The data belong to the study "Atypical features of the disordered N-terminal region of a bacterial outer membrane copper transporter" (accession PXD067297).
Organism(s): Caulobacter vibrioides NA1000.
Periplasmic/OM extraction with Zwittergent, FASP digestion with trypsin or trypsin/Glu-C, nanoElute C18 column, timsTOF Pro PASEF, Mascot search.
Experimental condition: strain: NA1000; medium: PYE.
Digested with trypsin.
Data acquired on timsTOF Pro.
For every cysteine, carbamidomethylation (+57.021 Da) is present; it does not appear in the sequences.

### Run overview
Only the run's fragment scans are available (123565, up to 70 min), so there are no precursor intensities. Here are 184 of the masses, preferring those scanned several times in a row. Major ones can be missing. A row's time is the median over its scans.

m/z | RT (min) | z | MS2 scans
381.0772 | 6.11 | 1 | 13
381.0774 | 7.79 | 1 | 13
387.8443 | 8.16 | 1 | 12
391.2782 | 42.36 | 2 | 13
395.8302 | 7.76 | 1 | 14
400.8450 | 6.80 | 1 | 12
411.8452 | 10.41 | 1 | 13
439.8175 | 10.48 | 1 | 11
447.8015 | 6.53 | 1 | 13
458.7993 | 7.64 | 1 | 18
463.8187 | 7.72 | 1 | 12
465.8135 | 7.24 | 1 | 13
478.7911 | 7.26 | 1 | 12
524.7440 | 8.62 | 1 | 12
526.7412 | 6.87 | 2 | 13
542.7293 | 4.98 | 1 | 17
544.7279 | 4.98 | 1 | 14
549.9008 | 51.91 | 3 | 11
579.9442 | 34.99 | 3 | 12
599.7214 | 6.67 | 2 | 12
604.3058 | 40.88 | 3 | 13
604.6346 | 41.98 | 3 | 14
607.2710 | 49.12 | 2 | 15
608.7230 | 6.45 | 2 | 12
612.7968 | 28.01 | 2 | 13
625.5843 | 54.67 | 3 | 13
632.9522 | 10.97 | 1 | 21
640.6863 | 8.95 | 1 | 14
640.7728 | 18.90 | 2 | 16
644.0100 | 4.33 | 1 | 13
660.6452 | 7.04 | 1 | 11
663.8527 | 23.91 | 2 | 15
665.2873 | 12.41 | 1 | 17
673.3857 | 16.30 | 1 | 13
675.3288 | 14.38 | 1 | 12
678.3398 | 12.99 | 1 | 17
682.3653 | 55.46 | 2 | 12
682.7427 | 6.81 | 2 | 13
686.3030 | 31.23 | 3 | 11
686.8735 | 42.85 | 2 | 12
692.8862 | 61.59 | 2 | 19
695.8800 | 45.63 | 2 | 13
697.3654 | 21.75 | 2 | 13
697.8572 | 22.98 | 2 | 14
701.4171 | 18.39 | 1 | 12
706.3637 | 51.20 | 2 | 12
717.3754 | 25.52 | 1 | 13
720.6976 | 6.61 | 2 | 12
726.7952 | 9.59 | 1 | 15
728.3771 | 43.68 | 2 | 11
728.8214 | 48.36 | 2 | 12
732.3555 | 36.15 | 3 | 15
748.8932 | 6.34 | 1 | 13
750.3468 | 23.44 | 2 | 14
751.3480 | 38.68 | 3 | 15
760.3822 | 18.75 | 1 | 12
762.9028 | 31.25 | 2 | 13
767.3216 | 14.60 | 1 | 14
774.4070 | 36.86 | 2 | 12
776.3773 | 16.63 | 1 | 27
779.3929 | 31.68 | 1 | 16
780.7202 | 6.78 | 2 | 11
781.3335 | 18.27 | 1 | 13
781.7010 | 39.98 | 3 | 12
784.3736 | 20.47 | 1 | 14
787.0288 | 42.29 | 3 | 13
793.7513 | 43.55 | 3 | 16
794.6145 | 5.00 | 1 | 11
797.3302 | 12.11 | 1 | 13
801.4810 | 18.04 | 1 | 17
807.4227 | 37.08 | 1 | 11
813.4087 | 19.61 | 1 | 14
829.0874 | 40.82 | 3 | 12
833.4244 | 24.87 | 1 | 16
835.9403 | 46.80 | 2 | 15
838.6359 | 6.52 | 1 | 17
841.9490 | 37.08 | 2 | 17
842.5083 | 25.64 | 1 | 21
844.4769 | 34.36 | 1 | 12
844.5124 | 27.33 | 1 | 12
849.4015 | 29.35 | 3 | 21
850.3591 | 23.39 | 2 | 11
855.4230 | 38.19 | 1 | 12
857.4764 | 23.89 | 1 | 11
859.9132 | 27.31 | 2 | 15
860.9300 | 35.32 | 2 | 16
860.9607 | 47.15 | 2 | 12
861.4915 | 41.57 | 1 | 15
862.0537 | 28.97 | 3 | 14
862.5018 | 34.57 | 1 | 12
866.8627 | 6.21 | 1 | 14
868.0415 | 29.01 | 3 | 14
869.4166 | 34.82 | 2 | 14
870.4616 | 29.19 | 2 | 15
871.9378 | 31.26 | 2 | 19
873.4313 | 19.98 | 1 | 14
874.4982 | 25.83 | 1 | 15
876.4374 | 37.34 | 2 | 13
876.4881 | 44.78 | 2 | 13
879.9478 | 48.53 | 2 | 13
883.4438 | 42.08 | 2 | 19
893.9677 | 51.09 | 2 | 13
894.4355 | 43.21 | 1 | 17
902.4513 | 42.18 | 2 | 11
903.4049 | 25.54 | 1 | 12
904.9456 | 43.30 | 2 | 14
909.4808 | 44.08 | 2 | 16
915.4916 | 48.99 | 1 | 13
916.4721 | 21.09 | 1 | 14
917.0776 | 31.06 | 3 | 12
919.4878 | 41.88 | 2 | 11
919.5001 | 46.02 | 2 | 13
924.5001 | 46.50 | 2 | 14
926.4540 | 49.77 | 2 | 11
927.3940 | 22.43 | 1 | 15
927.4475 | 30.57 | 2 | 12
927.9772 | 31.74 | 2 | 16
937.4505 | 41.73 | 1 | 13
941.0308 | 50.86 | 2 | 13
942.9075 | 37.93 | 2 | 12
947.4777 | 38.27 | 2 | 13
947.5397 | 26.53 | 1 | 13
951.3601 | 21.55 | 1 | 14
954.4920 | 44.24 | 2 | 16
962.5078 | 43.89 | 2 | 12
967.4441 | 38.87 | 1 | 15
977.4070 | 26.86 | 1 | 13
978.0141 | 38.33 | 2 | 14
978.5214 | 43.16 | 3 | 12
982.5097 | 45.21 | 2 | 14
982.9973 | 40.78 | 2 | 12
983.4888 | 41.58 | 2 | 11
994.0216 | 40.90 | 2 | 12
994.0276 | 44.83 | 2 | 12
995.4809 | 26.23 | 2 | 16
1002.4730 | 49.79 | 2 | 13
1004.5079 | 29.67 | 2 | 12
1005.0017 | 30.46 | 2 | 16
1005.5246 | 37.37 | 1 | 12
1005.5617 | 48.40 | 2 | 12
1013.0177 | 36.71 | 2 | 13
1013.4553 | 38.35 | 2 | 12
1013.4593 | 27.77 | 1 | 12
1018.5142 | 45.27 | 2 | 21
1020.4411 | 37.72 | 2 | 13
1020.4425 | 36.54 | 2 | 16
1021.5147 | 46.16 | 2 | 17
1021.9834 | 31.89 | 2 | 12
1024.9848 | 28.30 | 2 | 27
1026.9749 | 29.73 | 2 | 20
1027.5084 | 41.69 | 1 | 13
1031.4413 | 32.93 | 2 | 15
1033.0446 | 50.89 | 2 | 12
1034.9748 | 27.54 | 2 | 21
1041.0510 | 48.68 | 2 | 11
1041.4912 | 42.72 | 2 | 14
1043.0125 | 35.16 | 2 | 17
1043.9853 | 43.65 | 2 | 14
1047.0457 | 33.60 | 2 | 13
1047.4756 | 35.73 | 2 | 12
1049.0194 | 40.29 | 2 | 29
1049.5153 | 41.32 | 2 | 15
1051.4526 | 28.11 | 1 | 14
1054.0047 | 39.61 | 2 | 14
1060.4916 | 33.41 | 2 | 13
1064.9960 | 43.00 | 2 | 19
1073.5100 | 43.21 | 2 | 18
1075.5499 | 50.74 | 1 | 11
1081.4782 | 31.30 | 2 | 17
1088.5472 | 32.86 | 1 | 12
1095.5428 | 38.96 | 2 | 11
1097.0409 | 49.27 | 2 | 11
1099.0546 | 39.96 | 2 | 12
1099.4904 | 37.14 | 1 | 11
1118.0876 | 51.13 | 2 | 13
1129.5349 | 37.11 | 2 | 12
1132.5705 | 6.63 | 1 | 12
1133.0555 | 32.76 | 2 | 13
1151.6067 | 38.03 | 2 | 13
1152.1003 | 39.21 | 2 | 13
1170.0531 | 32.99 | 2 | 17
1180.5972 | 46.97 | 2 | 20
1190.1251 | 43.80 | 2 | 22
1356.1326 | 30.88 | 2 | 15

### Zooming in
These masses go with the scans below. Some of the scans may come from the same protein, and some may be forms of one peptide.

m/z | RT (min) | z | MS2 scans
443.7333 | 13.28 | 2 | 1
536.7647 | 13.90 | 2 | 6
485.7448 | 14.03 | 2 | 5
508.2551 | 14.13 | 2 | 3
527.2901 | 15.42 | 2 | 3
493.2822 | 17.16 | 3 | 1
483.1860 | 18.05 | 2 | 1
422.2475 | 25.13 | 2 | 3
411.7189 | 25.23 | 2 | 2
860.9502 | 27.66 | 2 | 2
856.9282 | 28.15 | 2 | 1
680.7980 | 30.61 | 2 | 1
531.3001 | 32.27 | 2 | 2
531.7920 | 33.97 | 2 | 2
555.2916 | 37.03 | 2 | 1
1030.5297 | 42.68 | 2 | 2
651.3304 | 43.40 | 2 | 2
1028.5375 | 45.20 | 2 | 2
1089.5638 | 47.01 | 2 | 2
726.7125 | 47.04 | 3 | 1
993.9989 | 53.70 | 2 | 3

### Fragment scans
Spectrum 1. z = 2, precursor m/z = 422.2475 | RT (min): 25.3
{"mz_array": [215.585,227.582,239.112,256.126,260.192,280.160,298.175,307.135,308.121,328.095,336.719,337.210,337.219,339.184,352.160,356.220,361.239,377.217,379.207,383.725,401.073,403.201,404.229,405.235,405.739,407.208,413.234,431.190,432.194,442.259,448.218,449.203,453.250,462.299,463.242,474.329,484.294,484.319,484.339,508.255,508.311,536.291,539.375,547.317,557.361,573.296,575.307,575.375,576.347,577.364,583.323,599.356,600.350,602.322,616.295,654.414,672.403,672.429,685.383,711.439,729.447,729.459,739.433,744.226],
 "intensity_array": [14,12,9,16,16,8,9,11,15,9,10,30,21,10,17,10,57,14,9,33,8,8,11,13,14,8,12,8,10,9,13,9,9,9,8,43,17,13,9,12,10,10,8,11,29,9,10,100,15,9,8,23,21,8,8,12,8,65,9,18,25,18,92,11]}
Interpretation: NGPTLTLK, probability 0.99
Protein: Lipoprotein (CCNA_03168, A0A0H3CE45)
Fragment matches: y5 at 575.375; y6 at 672.429; y3 at 361.239; y4 at 474.329; y5-H2O at 557.361; y7 at 729.447; y7-H2O at 711.439; b4-H2O at 352.160; y2 at 260.192; y6-H2O at 654.414; y7-H2O++ at 356.220; y6++ at 336.719

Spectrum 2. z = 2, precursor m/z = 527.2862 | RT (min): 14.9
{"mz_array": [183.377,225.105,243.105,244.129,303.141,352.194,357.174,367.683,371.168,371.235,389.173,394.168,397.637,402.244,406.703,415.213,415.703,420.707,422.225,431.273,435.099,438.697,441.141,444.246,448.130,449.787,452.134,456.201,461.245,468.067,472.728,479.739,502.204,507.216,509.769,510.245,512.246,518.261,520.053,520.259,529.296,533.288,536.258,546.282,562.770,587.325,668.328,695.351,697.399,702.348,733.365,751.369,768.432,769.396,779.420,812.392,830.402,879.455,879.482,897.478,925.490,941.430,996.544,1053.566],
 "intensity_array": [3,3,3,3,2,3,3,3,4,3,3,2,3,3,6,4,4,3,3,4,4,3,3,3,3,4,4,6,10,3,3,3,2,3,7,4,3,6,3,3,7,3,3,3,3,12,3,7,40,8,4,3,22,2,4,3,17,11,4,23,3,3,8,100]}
Interpretation: GVEAPRPAEK, probability 0.99
Protein: ROS/MUCR transcriptional regulator (CCNA_01418, A0A0H3C7B0)
Fragment matches: p at 1053.566; y6 at 697.399; y8 at 897.478; y7 at 768.432; y8-H2O at 879.455; y9 at 996.544; b4 at 357.174; y4 at 444.246

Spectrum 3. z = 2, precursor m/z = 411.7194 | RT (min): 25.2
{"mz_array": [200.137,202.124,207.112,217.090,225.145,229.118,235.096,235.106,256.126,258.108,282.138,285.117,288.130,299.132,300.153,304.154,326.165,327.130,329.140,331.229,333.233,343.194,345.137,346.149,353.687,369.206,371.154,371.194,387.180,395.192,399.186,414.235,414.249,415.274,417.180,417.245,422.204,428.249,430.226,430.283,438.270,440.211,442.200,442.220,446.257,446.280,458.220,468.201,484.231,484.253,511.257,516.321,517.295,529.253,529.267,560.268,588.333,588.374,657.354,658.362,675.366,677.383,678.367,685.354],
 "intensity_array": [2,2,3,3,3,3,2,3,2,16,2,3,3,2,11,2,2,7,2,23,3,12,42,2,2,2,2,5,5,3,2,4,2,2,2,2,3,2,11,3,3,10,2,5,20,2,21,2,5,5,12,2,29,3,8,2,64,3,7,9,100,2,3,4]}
Interpretation: FSAADLAK, probability 0.99
Protein: Alanine--tRNA ligase (alaS, Q9A5C1)
Fragment matches: y7 at 675.366; y6 at 588.333; internal-SAAD at 345.137; y5 at 517.295; y3 at 331.229; y4 at 446.257; internal-AAD at 258.108; internal-ADL at 300.153; y7-H2O at 657.354; b3-H2O at 288.130; a2 at 207.112; internal-DL at 229.118; b2 at 235.106; y2-H2O at 200.137; y4-H2O at 428.249

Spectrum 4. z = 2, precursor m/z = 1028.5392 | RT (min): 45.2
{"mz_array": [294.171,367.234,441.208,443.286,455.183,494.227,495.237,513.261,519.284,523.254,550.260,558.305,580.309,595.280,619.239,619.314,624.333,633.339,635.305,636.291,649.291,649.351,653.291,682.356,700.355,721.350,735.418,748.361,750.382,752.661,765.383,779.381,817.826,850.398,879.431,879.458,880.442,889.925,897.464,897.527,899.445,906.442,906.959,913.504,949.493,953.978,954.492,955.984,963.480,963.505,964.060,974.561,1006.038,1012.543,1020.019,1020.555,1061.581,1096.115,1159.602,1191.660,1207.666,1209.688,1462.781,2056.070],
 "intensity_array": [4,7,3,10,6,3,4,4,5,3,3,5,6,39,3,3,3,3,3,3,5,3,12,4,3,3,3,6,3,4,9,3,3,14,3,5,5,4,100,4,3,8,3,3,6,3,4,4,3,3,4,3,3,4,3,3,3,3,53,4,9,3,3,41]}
Interpretation: ADHAVTPSAPLVPQNDPTLL, probability 0.90
Protein: Alanine--tRNA ligase (alaS, Q9A5C1)
Fragment matches: y8 at 897.464; b12 at 1159.602; p at 2056.070; b6 at 595.280; b9 at 850.398; y4 at 443.286; b18++ at 906.442; internal-PQND at 455.183; b12++ at 580.309; y8-H2O at 879.458; y5 at 558.305; y8-NH3 at 880.442; b19-NH3++ at 954.492; b19-H2O++ at 953.978; b8 at 779.381; p-NH3++ at 1020.019; b5 at 494.227

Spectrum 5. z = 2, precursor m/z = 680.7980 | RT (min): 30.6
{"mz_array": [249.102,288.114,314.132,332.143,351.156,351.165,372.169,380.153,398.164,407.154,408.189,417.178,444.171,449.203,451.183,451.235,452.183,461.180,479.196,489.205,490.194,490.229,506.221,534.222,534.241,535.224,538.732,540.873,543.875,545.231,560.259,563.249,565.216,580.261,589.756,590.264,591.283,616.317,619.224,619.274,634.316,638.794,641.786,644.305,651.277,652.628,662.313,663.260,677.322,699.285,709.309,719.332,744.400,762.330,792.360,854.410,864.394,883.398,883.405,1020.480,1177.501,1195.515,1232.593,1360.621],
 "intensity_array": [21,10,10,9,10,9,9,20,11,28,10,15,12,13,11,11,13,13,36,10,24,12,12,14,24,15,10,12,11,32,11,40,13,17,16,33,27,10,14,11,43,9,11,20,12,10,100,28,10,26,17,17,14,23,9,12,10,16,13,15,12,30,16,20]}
Interpretation: AGATDFVGYETTE, probability 0.85
Protein: Alanine--tRNA ligase (alaS, Q9A5C1)
Fragment matches: b7 at 662.313; a7 at 634.316; b6 at 563.249; y4 at 479.196; b6-H2O at 545.231; b12-H2O at 1195.515; y6 at 699.285; b7-H2O at 644.305; b8 at 719.332; internal-VGYE at 449.203; y4-H2O at 461.180; internal-GYET at 451.183; b5-H2O at 398.164; b9-H2O at 864.394; y3-H2O at 332.143

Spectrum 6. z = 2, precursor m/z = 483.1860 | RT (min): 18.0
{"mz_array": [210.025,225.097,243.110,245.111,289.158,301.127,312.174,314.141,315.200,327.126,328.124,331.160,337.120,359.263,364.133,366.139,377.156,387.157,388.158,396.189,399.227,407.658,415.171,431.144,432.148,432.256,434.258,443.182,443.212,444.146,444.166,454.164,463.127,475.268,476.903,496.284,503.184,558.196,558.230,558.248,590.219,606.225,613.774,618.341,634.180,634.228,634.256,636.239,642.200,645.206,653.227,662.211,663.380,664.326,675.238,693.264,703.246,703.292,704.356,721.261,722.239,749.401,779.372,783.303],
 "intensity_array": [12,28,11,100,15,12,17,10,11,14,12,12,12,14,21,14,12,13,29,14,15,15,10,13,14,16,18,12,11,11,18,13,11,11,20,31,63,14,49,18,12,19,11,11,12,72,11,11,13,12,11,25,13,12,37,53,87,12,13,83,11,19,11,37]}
Interpretation: SHYDMSPE, probability 0.95
Protein: ROS/MUCR transcriptional regulator (CCNA_01418, A0A0H3C7B0)
Fragment matches: y2 at 245.111; b6-H2O at 703.246; b6 at 721.261; b5 at 634.228; b4 at 503.184; a6 at 693.264; b3 at 388.158; b2 at 225.097; a5 at 606.225

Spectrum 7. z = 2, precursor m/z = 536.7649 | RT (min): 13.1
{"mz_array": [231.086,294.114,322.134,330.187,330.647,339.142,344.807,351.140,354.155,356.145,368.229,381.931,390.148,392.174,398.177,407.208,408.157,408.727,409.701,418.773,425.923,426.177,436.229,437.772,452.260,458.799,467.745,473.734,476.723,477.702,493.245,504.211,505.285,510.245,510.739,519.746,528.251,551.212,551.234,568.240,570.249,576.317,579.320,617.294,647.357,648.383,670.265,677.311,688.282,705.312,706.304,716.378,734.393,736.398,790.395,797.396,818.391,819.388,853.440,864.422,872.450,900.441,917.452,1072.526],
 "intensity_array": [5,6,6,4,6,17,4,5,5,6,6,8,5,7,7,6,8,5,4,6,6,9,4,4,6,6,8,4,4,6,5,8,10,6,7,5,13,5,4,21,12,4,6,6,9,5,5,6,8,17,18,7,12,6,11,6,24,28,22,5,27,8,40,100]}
Interpretation: SNHSAAHLVH, probability 0.99
Protein: Alanine--tRNA ligase (alaS, Q9A5C1)
Fragment matches: p at 1072.526; b9 at 917.452; b8 at 818.391; y8-H2O at 853.440; b6 at 568.240; b3 at 339.142; b7 at 705.312; p-NH3++ at 528.251; y7 at 734.393; a8 at 790.395; y4 at 505.285; b4 at 426.177; y6 at 647.357; b4-H2O at 408.157; b7-NH3 at 688.282; b9-NH3 at 900.441; a4 at 398.177; y7-H2O at 716.378; a7 at 677.311; y3 at 368.229; y9++ at 493.245; b6-NH3 at 551.212; b8++ at 409.701; y8++ at 436.229; y5 at 576.317

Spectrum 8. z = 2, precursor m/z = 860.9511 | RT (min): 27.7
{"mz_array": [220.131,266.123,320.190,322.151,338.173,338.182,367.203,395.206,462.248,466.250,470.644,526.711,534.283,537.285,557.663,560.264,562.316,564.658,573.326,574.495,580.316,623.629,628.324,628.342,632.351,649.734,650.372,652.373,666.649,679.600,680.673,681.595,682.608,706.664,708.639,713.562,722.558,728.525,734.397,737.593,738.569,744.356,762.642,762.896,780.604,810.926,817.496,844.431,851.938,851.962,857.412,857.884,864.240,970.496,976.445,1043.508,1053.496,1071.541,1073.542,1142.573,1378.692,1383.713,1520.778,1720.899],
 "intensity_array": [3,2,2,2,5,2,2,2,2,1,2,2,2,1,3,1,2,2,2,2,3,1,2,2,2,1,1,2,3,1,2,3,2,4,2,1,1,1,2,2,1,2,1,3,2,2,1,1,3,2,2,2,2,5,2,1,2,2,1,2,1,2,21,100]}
Interpretation: TVHGALATLNDGVEAPR, probability 0.99
Protein: ROS/MUCR transcriptional regulator (CCNA_01418, A0A0H3C7B0)
Fragment matches: p at 1720.899; y15 at 1520.778; y9 at 970.496; p-H2O++ at 851.938; b8-H2O++ at 367.203; y8 at 857.412; y10 at 1071.541; b3 at 338.182; y6 at 628.342; b7-H2O at 632.351; y11 at 1142.573; y14 at 1383.713; b4 at 395.206; internal-HGA at 266.123; b14 at 1378.692

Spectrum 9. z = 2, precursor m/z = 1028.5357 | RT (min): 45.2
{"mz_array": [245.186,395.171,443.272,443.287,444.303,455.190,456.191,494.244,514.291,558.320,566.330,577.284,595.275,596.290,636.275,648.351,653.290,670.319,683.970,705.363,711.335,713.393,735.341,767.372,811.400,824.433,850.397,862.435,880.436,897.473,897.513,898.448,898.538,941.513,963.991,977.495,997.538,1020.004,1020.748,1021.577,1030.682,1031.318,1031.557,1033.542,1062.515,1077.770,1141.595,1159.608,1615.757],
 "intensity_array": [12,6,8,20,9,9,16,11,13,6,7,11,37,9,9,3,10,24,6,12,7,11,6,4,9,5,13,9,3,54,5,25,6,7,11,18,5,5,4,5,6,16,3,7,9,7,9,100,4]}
Same precursor as scan 4 and at about the same time. Shared peaks include that scan's b6, b9, b12, y4 and y8.
Interpretation: ADHAVTPSAPLVPQNDPTLL, probability 0.90
Protein: Alanine--tRNA ligase (alaS, Q9A5C1)
Fragment matches: b12 at 1159.608; y8 at 897.473; b6 at 595.275; y4 at 443.287; b9 at 850.397; y2 at 245.186; b6-H2O at 577.284; b5 at 494.244; internal-PQNDPT at 653.290; b12-H2O at 1141.595; internal-PQND at 455.190; y5 at 558.320; b4 at 395.171; y8-NH3 at 880.436

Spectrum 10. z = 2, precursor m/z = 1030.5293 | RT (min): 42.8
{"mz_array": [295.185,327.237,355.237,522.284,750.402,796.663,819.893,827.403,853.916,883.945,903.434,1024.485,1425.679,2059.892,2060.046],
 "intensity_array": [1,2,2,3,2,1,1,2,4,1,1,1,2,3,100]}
Interpretation: IAAVLQGQHDNYDIDLFK, probability 0.90
Protein: Alanine--tRNA ligase (alaS, Q9A5C1)
Fragment matches: p at 2060.046; y4 at 522.284; y6 at 750.402; b13 at 1425.679; b4 at 355.237; b15++ at 827.403; b16++ at 883.945

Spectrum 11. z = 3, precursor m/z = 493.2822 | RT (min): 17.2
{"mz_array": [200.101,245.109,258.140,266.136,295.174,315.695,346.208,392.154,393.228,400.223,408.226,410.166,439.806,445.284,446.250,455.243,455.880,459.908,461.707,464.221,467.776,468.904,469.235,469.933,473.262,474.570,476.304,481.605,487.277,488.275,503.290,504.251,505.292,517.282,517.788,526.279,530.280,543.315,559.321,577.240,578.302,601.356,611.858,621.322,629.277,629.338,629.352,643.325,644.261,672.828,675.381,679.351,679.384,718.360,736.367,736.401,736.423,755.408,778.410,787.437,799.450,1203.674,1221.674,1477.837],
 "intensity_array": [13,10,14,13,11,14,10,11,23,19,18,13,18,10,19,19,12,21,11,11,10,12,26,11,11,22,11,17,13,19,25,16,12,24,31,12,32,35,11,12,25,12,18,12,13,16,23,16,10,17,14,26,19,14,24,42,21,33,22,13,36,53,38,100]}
Interpretation: AALHHVLGPHVAQK, probability 0.99
Protein: Alanine--tRNA ligase (alaS, Q9A5C1)
Fragment matches: p at 1477.837; b12 at 1203.674; y7 at 736.401; b8 at 799.450; y10++ at 543.315; b5 at 530.280; b10++ isotope at 517.788; b10++ at 517.282; b4 at 393.228; b6 at 629.352; y6 at 679.384; y2-NH3 at 258.140; p-H2O+++ at 487.277; a6 at 601.356; y4 at 445.284; y3 at 346.208

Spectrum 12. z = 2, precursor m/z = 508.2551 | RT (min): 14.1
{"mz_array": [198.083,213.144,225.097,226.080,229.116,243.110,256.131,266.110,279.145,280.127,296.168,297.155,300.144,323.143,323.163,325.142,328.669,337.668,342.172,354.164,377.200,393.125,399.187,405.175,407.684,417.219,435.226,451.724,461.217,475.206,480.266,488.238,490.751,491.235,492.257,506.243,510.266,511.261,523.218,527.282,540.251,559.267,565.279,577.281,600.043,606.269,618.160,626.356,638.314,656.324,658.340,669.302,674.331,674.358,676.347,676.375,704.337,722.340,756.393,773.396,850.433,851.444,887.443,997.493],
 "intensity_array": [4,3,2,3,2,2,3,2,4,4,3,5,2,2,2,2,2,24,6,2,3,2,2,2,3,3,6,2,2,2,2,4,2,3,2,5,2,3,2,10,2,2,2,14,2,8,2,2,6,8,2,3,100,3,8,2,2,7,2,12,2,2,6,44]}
Interpretation: QNVPAETKE, probability 0.99
Protein: Alanine--tRNA ligase (alaS, Q9A5C1)
Fragment matches: y6 at 674.331; y6++ at 337.668; y5 at 577.281; y7 at 773.396; internal-PAETK at 527.282; y6-H2O at 656.324; b7-H2O at 722.340; y8-H2O++ at 435.226; y8 at 887.443; b3 at 342.172; y4 at 506.243; y4-H2O at 488.238; b2-NH3 at 226.080; y3 at 377.200; internal-PAET at 399.187; b2 at 243.110; b5 at 510.266; y6-H2O++ at 328.669; b5-H2O at 492.257; b8-H2O at 850.433; b2-H2O at 225.097; y5-H2O at 559.267

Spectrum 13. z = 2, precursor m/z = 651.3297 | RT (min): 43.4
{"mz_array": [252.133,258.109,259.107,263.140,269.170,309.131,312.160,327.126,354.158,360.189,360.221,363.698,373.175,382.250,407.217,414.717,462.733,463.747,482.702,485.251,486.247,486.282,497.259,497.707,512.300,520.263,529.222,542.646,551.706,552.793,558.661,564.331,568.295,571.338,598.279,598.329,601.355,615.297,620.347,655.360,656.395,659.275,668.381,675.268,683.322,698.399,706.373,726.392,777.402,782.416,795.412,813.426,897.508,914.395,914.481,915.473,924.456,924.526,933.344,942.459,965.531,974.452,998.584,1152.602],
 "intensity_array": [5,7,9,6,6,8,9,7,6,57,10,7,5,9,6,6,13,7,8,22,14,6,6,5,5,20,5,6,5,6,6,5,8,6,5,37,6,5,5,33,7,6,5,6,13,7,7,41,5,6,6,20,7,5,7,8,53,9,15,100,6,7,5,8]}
Interpretation: HAYLLGASEPLM, probability 0.99
Protein: Alanine--tRNA ligase (alaS, Q9A5C1)
Fragment matches: b9 at 942.459; y3 at 360.189; b9-H2O at 924.456; b7 at 726.392; b5 at 598.329; b6 at 655.360; b4 at 485.251; b10++ at 520.263; b8 at 813.426; b9-H2O++ at 462.733; b11 at 1152.602; b7++ at 363.698; a7 at 698.399; b8-H2O at 795.412; b3-H2O at 354.158; y2 at 263.140; b8++ at 407.217

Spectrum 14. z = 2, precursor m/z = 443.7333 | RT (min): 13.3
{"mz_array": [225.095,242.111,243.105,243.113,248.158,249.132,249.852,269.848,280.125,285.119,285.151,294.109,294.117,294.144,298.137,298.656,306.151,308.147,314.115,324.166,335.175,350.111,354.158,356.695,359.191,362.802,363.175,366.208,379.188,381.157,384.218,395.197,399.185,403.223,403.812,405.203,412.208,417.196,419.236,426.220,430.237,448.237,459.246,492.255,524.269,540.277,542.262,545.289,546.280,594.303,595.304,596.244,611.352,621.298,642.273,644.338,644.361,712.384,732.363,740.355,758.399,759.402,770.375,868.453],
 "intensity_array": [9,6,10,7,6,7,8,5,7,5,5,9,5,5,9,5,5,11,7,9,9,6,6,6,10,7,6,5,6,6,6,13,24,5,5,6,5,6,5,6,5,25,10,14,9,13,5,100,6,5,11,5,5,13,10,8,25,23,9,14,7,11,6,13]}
Against scan 12, the neutral mass is about 129.04 Da lighter. Shared peaks include that scan's b2. Moved by the same mass: scan 12's y3 to 248.158 (y2 here), y5 to 448.237 (y4 here), y6 to 545.289 (y5 here), y7 to 644.361 (y6 here), y8 to 758.399 (y7 here).
Interpretation: QNVPAETK, probability 0.99
Protein: Alanine--tRNA ligase (alaS, Q9A5C1)
Fragment matches: y5 at 545.289; y6 at 644.361; y4 at 448.237; internal-PAET at 399.185; b7 at 740.355; b5-H2O at 492.255; b6-H2O at 621.298; y3-H2O at 359.191; b2 at 243.105; b2-H2O at 225.095; internal-PAE at 298.137; b3-H2O at 324.166; internal-PAE-H2O at 280.125; y7 at 758.399; y2 at 248.158

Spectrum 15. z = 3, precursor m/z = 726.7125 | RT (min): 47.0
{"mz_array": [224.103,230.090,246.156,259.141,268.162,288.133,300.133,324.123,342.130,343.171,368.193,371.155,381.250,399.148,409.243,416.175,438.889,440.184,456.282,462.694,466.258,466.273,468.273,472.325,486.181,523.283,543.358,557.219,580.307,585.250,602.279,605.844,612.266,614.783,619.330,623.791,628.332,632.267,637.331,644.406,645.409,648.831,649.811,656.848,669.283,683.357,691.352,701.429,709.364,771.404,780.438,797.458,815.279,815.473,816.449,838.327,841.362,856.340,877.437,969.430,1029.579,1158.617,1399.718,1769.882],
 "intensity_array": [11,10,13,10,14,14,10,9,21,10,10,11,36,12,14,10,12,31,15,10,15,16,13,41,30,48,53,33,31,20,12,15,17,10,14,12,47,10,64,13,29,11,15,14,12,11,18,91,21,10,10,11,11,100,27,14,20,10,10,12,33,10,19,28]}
Interpretation: (pyro)-QLALGGGGAASGPEDVNGTALIAR, probability 0.99
Protein: Alanine--tRNA ligase (alaS, Q9A5C1)
Fragment matches: y8 at 815.473; y7 at 701.429; b8 at 637.331; y5 at 543.358; b6 at 523.283; y12++ at 628.332; y4 at 472.325; a4 at 381.250; y10 at 1029.579; b7 at 580.307; y20 at 1769.882; internal-PED at 342.130; y14 at 1399.718; b9-NH3 at 691.352; internal-PEDVNG at 612.266; b5 at 466.273; b4 at 409.243; y13++ at 656.848; b8-H2O at 619.330; a3 at 268.162; y2 at 246.156; y6 at 644.406; internal-GPED at 399.148; internal-SGPE at 371.155; y8-H2O at 797.458; y16++ at 771.404; y11 at 1158.617

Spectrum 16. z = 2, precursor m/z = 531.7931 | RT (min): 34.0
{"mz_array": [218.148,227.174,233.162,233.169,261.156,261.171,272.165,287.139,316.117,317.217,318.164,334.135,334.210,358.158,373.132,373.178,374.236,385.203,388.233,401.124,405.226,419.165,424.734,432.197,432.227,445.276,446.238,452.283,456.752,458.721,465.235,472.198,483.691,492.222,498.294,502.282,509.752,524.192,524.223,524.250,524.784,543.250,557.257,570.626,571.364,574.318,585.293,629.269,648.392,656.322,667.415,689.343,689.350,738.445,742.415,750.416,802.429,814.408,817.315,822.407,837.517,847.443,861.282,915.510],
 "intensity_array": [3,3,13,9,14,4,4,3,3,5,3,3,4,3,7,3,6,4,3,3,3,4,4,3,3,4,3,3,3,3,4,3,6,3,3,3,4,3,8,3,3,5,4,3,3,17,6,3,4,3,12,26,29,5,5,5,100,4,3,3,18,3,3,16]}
Interpretation: FLLDQ(deam)AGVAK, probability 0.99
Protein: Alanine--tRNA ligase (alaS, Q9A5C1)
Fragment matches: y8 at 802.429; b6 at 689.350; y7 at 689.343; y6 at 574.318; y9 at 915.510; b2 at 261.156; a2 at 233.162; internal-DQ(deam)AG at 373.132; b3 at 374.236; y3 at 317.217; y5 at 445.276; internal-LDQ(deam) at 358.158; internal-LL at 227.174; y2 at 218.148

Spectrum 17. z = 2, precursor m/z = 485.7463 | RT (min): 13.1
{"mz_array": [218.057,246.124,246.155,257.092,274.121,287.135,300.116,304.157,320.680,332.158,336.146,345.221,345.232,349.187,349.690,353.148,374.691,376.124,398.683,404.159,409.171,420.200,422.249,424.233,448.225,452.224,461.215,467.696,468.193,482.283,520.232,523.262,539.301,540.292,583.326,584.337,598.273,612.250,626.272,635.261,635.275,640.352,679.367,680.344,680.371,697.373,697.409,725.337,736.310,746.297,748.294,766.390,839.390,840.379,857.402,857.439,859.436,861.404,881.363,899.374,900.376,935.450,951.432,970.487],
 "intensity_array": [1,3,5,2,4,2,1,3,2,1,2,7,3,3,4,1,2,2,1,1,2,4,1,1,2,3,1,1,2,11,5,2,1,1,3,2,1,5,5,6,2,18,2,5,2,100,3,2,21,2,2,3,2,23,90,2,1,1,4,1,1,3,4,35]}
Interpretation: LCGGTHVAR, probability 0.99
Protein: Alanine--tRNA ligase (alaS, Q9A5C1)
Fragment matches: y7 at 697.373; y8 at 857.402; p at 970.487; y8-NH3 at 840.379; y6 at 640.352; y4 at 482.283; y3 at 345.221; y2 at 246.155; y7-NH3 at 680.344; b6 at 626.272; b2 at 274.121; y8-H2O++ at 420.200; y5 at 583.326; y7++ at 349.187; a2 at 246.124; y6++ at 320.680; y8-H2O at 839.390; b7 at 725.337; y7-H2O at 679.367; a6 at 598.273; internal-CG at 218.057

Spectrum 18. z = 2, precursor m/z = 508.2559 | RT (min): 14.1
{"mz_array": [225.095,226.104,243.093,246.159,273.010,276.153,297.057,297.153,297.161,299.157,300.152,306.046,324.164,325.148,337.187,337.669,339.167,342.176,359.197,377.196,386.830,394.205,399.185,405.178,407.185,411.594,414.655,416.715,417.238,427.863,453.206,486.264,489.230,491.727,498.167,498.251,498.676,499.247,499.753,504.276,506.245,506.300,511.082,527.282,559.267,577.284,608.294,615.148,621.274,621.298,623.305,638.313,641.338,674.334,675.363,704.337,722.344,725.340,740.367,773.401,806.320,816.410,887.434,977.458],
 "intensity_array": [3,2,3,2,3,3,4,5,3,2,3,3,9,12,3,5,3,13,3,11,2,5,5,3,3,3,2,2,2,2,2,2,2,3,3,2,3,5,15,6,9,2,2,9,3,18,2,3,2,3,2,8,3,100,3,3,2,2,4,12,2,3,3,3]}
Same precursor as scan 12 and at about the same time. Recurring here: scan 12's b3, y3, y4, y5, y6, y6++, y7 and y8.
Interpretation: QNVPAETKE, probability 0.99
Protein: Alanine--tRNA ligase (alaS, Q9A5C1)
Fragment matches: y6 at 674.334; y5 at 577.284; b3 at 342.176; y7 at 773.401; b3-NH3 at 325.148; y3 at 377.196; b3-H2O at 324.164; internal-PAETK at 527.282; y4 at 506.245; p-H2O++ at 499.247; internal-PAET at 399.185; y6++ at 337.669; b7 at 740.367; y8 at 887.434; y3-H2O at 359.197; b6-H2O at 621.298; y5-H2O at 559.267; y2 at 276.153; b2-H2O at 225.095; b7-H2O at 722.344

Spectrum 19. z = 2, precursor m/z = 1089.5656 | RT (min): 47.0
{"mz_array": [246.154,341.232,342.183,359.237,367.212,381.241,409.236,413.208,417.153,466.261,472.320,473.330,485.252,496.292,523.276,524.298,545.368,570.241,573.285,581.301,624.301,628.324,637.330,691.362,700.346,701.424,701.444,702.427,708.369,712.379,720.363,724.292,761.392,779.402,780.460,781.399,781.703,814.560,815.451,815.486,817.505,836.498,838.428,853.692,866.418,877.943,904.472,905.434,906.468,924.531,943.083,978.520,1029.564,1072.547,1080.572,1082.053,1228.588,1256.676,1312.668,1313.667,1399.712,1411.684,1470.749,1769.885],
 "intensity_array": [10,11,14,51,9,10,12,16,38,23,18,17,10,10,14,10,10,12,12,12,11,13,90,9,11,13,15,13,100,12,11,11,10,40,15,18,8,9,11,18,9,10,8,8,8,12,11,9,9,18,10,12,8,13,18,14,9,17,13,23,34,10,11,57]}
The same neutral mass as scan 15, at another charge and at about the same time. Shared peaks include that scan's y2, y4, y7, y8, y10, y12++, y14 and y20.
Interpretation: (pyro)-QLALGGGGAASGPEDVNGTALIAR, probability 0.99
Protein: Alanine--tRNA ligase (alaS, Q9A5C1)
Fragment matches: b9 at 708.369; b8 at 637.330; y20 at 1769.885; y3 at 359.237; b10 at 779.402; y14 at 1399.712; b5 at 466.261; y4 at 472.320; p-H2O++ at 1080.572; y8 at 815.486; y7 at 701.424; y12++ at 628.324; y13 at 1312.668; y15 at 1470.749; y2 at 246.154; b10-H2O at 761.392; b12-H2O at 905.434; y14-H2O++ at 691.362; y10 at 1029.564

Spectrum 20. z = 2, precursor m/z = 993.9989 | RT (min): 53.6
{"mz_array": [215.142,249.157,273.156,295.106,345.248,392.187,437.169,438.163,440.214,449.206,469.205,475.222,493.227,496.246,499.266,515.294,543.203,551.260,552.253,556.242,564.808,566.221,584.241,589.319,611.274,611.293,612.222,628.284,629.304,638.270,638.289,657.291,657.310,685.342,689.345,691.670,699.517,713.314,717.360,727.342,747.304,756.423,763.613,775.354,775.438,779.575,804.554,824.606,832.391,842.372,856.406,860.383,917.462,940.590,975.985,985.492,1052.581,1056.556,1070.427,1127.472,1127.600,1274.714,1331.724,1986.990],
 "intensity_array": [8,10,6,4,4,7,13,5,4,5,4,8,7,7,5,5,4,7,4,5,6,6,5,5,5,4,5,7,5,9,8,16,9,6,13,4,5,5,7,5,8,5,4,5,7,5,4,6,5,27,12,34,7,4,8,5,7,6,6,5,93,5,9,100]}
Interpretation: LYDTYGFPLDLTQDAVR, probability 0.90
Protein: Alanine--tRNA ligase (alaS, Q9A5C1)
Fragment matches: y10 at 1127.600; b7 at 860.383; b7-H2O at 842.372; y6 at 689.345; a2 at 249.157; b4-H2O at 475.222; b5-H2O at 638.289; b4 at 493.227; b3 at 392.187; y8 at 917.462; b6 at 713.314; p-NH3++ at 985.492; internal-TYGF at 469.205; internal-YDTY at 543.203

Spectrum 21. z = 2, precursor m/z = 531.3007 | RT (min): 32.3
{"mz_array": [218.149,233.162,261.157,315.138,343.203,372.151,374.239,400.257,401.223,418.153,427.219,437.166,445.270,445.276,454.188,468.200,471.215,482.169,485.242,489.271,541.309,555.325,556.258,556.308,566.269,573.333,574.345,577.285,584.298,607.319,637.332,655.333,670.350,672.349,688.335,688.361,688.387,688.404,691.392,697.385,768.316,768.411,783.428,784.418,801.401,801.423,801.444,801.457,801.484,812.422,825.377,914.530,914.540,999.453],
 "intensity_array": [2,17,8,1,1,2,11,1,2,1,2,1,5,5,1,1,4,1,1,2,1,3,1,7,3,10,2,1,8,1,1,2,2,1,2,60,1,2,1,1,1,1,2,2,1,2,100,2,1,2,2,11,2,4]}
Against scan 16, this peptide measures about 0.98 Da lighter. The peaks in common include scan 16's b2, b3, y2 and y5. Shifted by that mass: scan 16's b6 to 688.361, y6 to 573.333, y8 to 801.444, y9 to 914.530.
Interpretation: FLLDQAGVAK, probability 0.99
Protein: Alanine--tRNA ligase (alaS, Q9A5C1)
Fragment matches: y8 at 801.444; b6 at 688.361; a2 at 233.162; y9 at 914.530; b3 at 374.239; y6 at 573.333; b2 at 261.157; y6-NH3 at 556.308; y5 at 445.276; y8++ at 401.223; y2 at 218.149; y8-NH3 at 784.418; b6-H2O at 670.350; internal-DQAG at 372.151; b4 at 489.271; y8-H2O at 783.428

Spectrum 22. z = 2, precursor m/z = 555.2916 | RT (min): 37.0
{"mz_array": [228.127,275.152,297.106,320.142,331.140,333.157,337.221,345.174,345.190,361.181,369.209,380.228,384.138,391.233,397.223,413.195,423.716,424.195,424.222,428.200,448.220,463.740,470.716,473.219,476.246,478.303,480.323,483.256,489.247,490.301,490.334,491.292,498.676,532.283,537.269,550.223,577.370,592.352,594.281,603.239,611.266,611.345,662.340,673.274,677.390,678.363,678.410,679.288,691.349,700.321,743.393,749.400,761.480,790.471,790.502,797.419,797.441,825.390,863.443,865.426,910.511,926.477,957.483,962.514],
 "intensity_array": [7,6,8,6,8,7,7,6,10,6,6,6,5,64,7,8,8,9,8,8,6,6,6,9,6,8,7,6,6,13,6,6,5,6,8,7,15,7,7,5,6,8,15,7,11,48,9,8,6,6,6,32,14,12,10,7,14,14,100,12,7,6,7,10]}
Interpretation: FVNAGMVPFK, probability 0.99
Protein: Alanine--tRNA ligase (alaS, Q9A5C1)
Fragment matches: y8 at 863.443; y3 at 391.233; y6 at 678.363; y7 at 749.400; y4 at 490.301; y9 at 962.514; y8-NH3++ isotope at 424.222; y8-NH3++ at 423.716; b5 at 489.247

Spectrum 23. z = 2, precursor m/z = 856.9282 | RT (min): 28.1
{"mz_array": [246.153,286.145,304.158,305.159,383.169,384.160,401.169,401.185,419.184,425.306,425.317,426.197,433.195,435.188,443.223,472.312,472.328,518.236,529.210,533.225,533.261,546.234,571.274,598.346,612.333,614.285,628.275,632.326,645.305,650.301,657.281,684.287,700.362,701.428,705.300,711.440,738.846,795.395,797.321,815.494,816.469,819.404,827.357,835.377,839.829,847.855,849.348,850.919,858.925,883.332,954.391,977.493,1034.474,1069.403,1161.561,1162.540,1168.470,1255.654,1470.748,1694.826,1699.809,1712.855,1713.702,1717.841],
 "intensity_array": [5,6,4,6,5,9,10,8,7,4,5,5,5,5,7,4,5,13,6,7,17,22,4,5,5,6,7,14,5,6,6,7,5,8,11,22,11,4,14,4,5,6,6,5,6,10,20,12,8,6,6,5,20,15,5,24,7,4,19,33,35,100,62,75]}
Relative to scan 15, the neutral mass is about 465.27 Da lighter. Recurring here: scan 15's y2, y4 and y7.
Interpretation: GGGAASGPEDVNGTALIAR, probability 0.85
Protein: Alanine--tRNA ligase (alaS, Q9A5C1)
Fragment matches: p at 1712.855; y15 at 1470.748; y7 at 701.428; b6 at 401.185; b9 at 684.287; y18-H2O++ at 819.404; y14++ at 700.362; y2 at 246.153; y4 at 472.328; b6-H2O at 383.169; y12 at 1255.654

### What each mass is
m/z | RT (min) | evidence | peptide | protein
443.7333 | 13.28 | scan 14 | QNVPAETK | alaS
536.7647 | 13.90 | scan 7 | SNHSAAHLVH | alaS
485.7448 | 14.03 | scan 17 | LCGGTHVAR | alaS
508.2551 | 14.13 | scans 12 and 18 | QNVPAETKE | alaS
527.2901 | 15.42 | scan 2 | GVEAPRPAEK | ROS/MUCR transcriptional regulator (A0A0H3C7B0)
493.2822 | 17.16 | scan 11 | AALHHVLGPHVAQK | alaS
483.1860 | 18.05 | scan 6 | SHYDMSPE | ROS/MUCR transcriptional regulator (A0A0H3C7B0)
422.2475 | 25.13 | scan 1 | NGPTLTLK | Lipoprotein (A0A0H3CE45)
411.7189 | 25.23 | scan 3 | FSAADLAK | alaS
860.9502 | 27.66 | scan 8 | TVHGALATLNDGVEAPR | ROS/MUCR transcriptional regulator (A0A0H3C7B0)
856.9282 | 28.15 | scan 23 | GGGAASGPEDVNGTALIAR | alaS
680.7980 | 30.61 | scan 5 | AGATDFVGYETTE | alaS
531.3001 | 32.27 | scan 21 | FLLDQAGVAK | alaS
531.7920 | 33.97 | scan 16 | FLLDQ(deam)AGVAK | alaS
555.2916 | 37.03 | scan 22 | FVNAGMVPFK | alaS
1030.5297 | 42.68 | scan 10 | IAAVLQGQHDNYDIDLFK | alaS
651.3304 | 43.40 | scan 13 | HAYLLGASEPLM | alaS
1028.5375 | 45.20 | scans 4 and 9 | ADHAVTPSAPLVPQNDPTLL | alaS
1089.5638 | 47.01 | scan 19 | (pyro)-QLALGGGGAASGPEDVNGTALIAR | alaS
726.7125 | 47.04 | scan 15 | (pyro)-QLALGGGGAASGPEDVNGTALIAR | alaS
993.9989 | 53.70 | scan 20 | LYDTYGFPLDLTQDAVR | alaS

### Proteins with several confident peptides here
- Scans 2, 6 and 8: 3 peptides of ROS/MUCR transcriptional regulator (CCNA_01418, A0A0H3C7B0). These scans cover residues 47-67 and 101-108 of its 148 residues.
- Scans 3, 4, 5, 7, 9, 10, 11, 12, 13, 14, 15, 16, 17, 18, 19, 20, 21, 22 and 23: 15 peptides of Alanine--tRNA ligase (alaS, Q9A5C1). These scans cover residues 18-47, 234-251, 312-323, 391-407, 452-464, 561-584, 621-629, 672-680, 713-722, 759-782 and 832-839 of its 880 residues.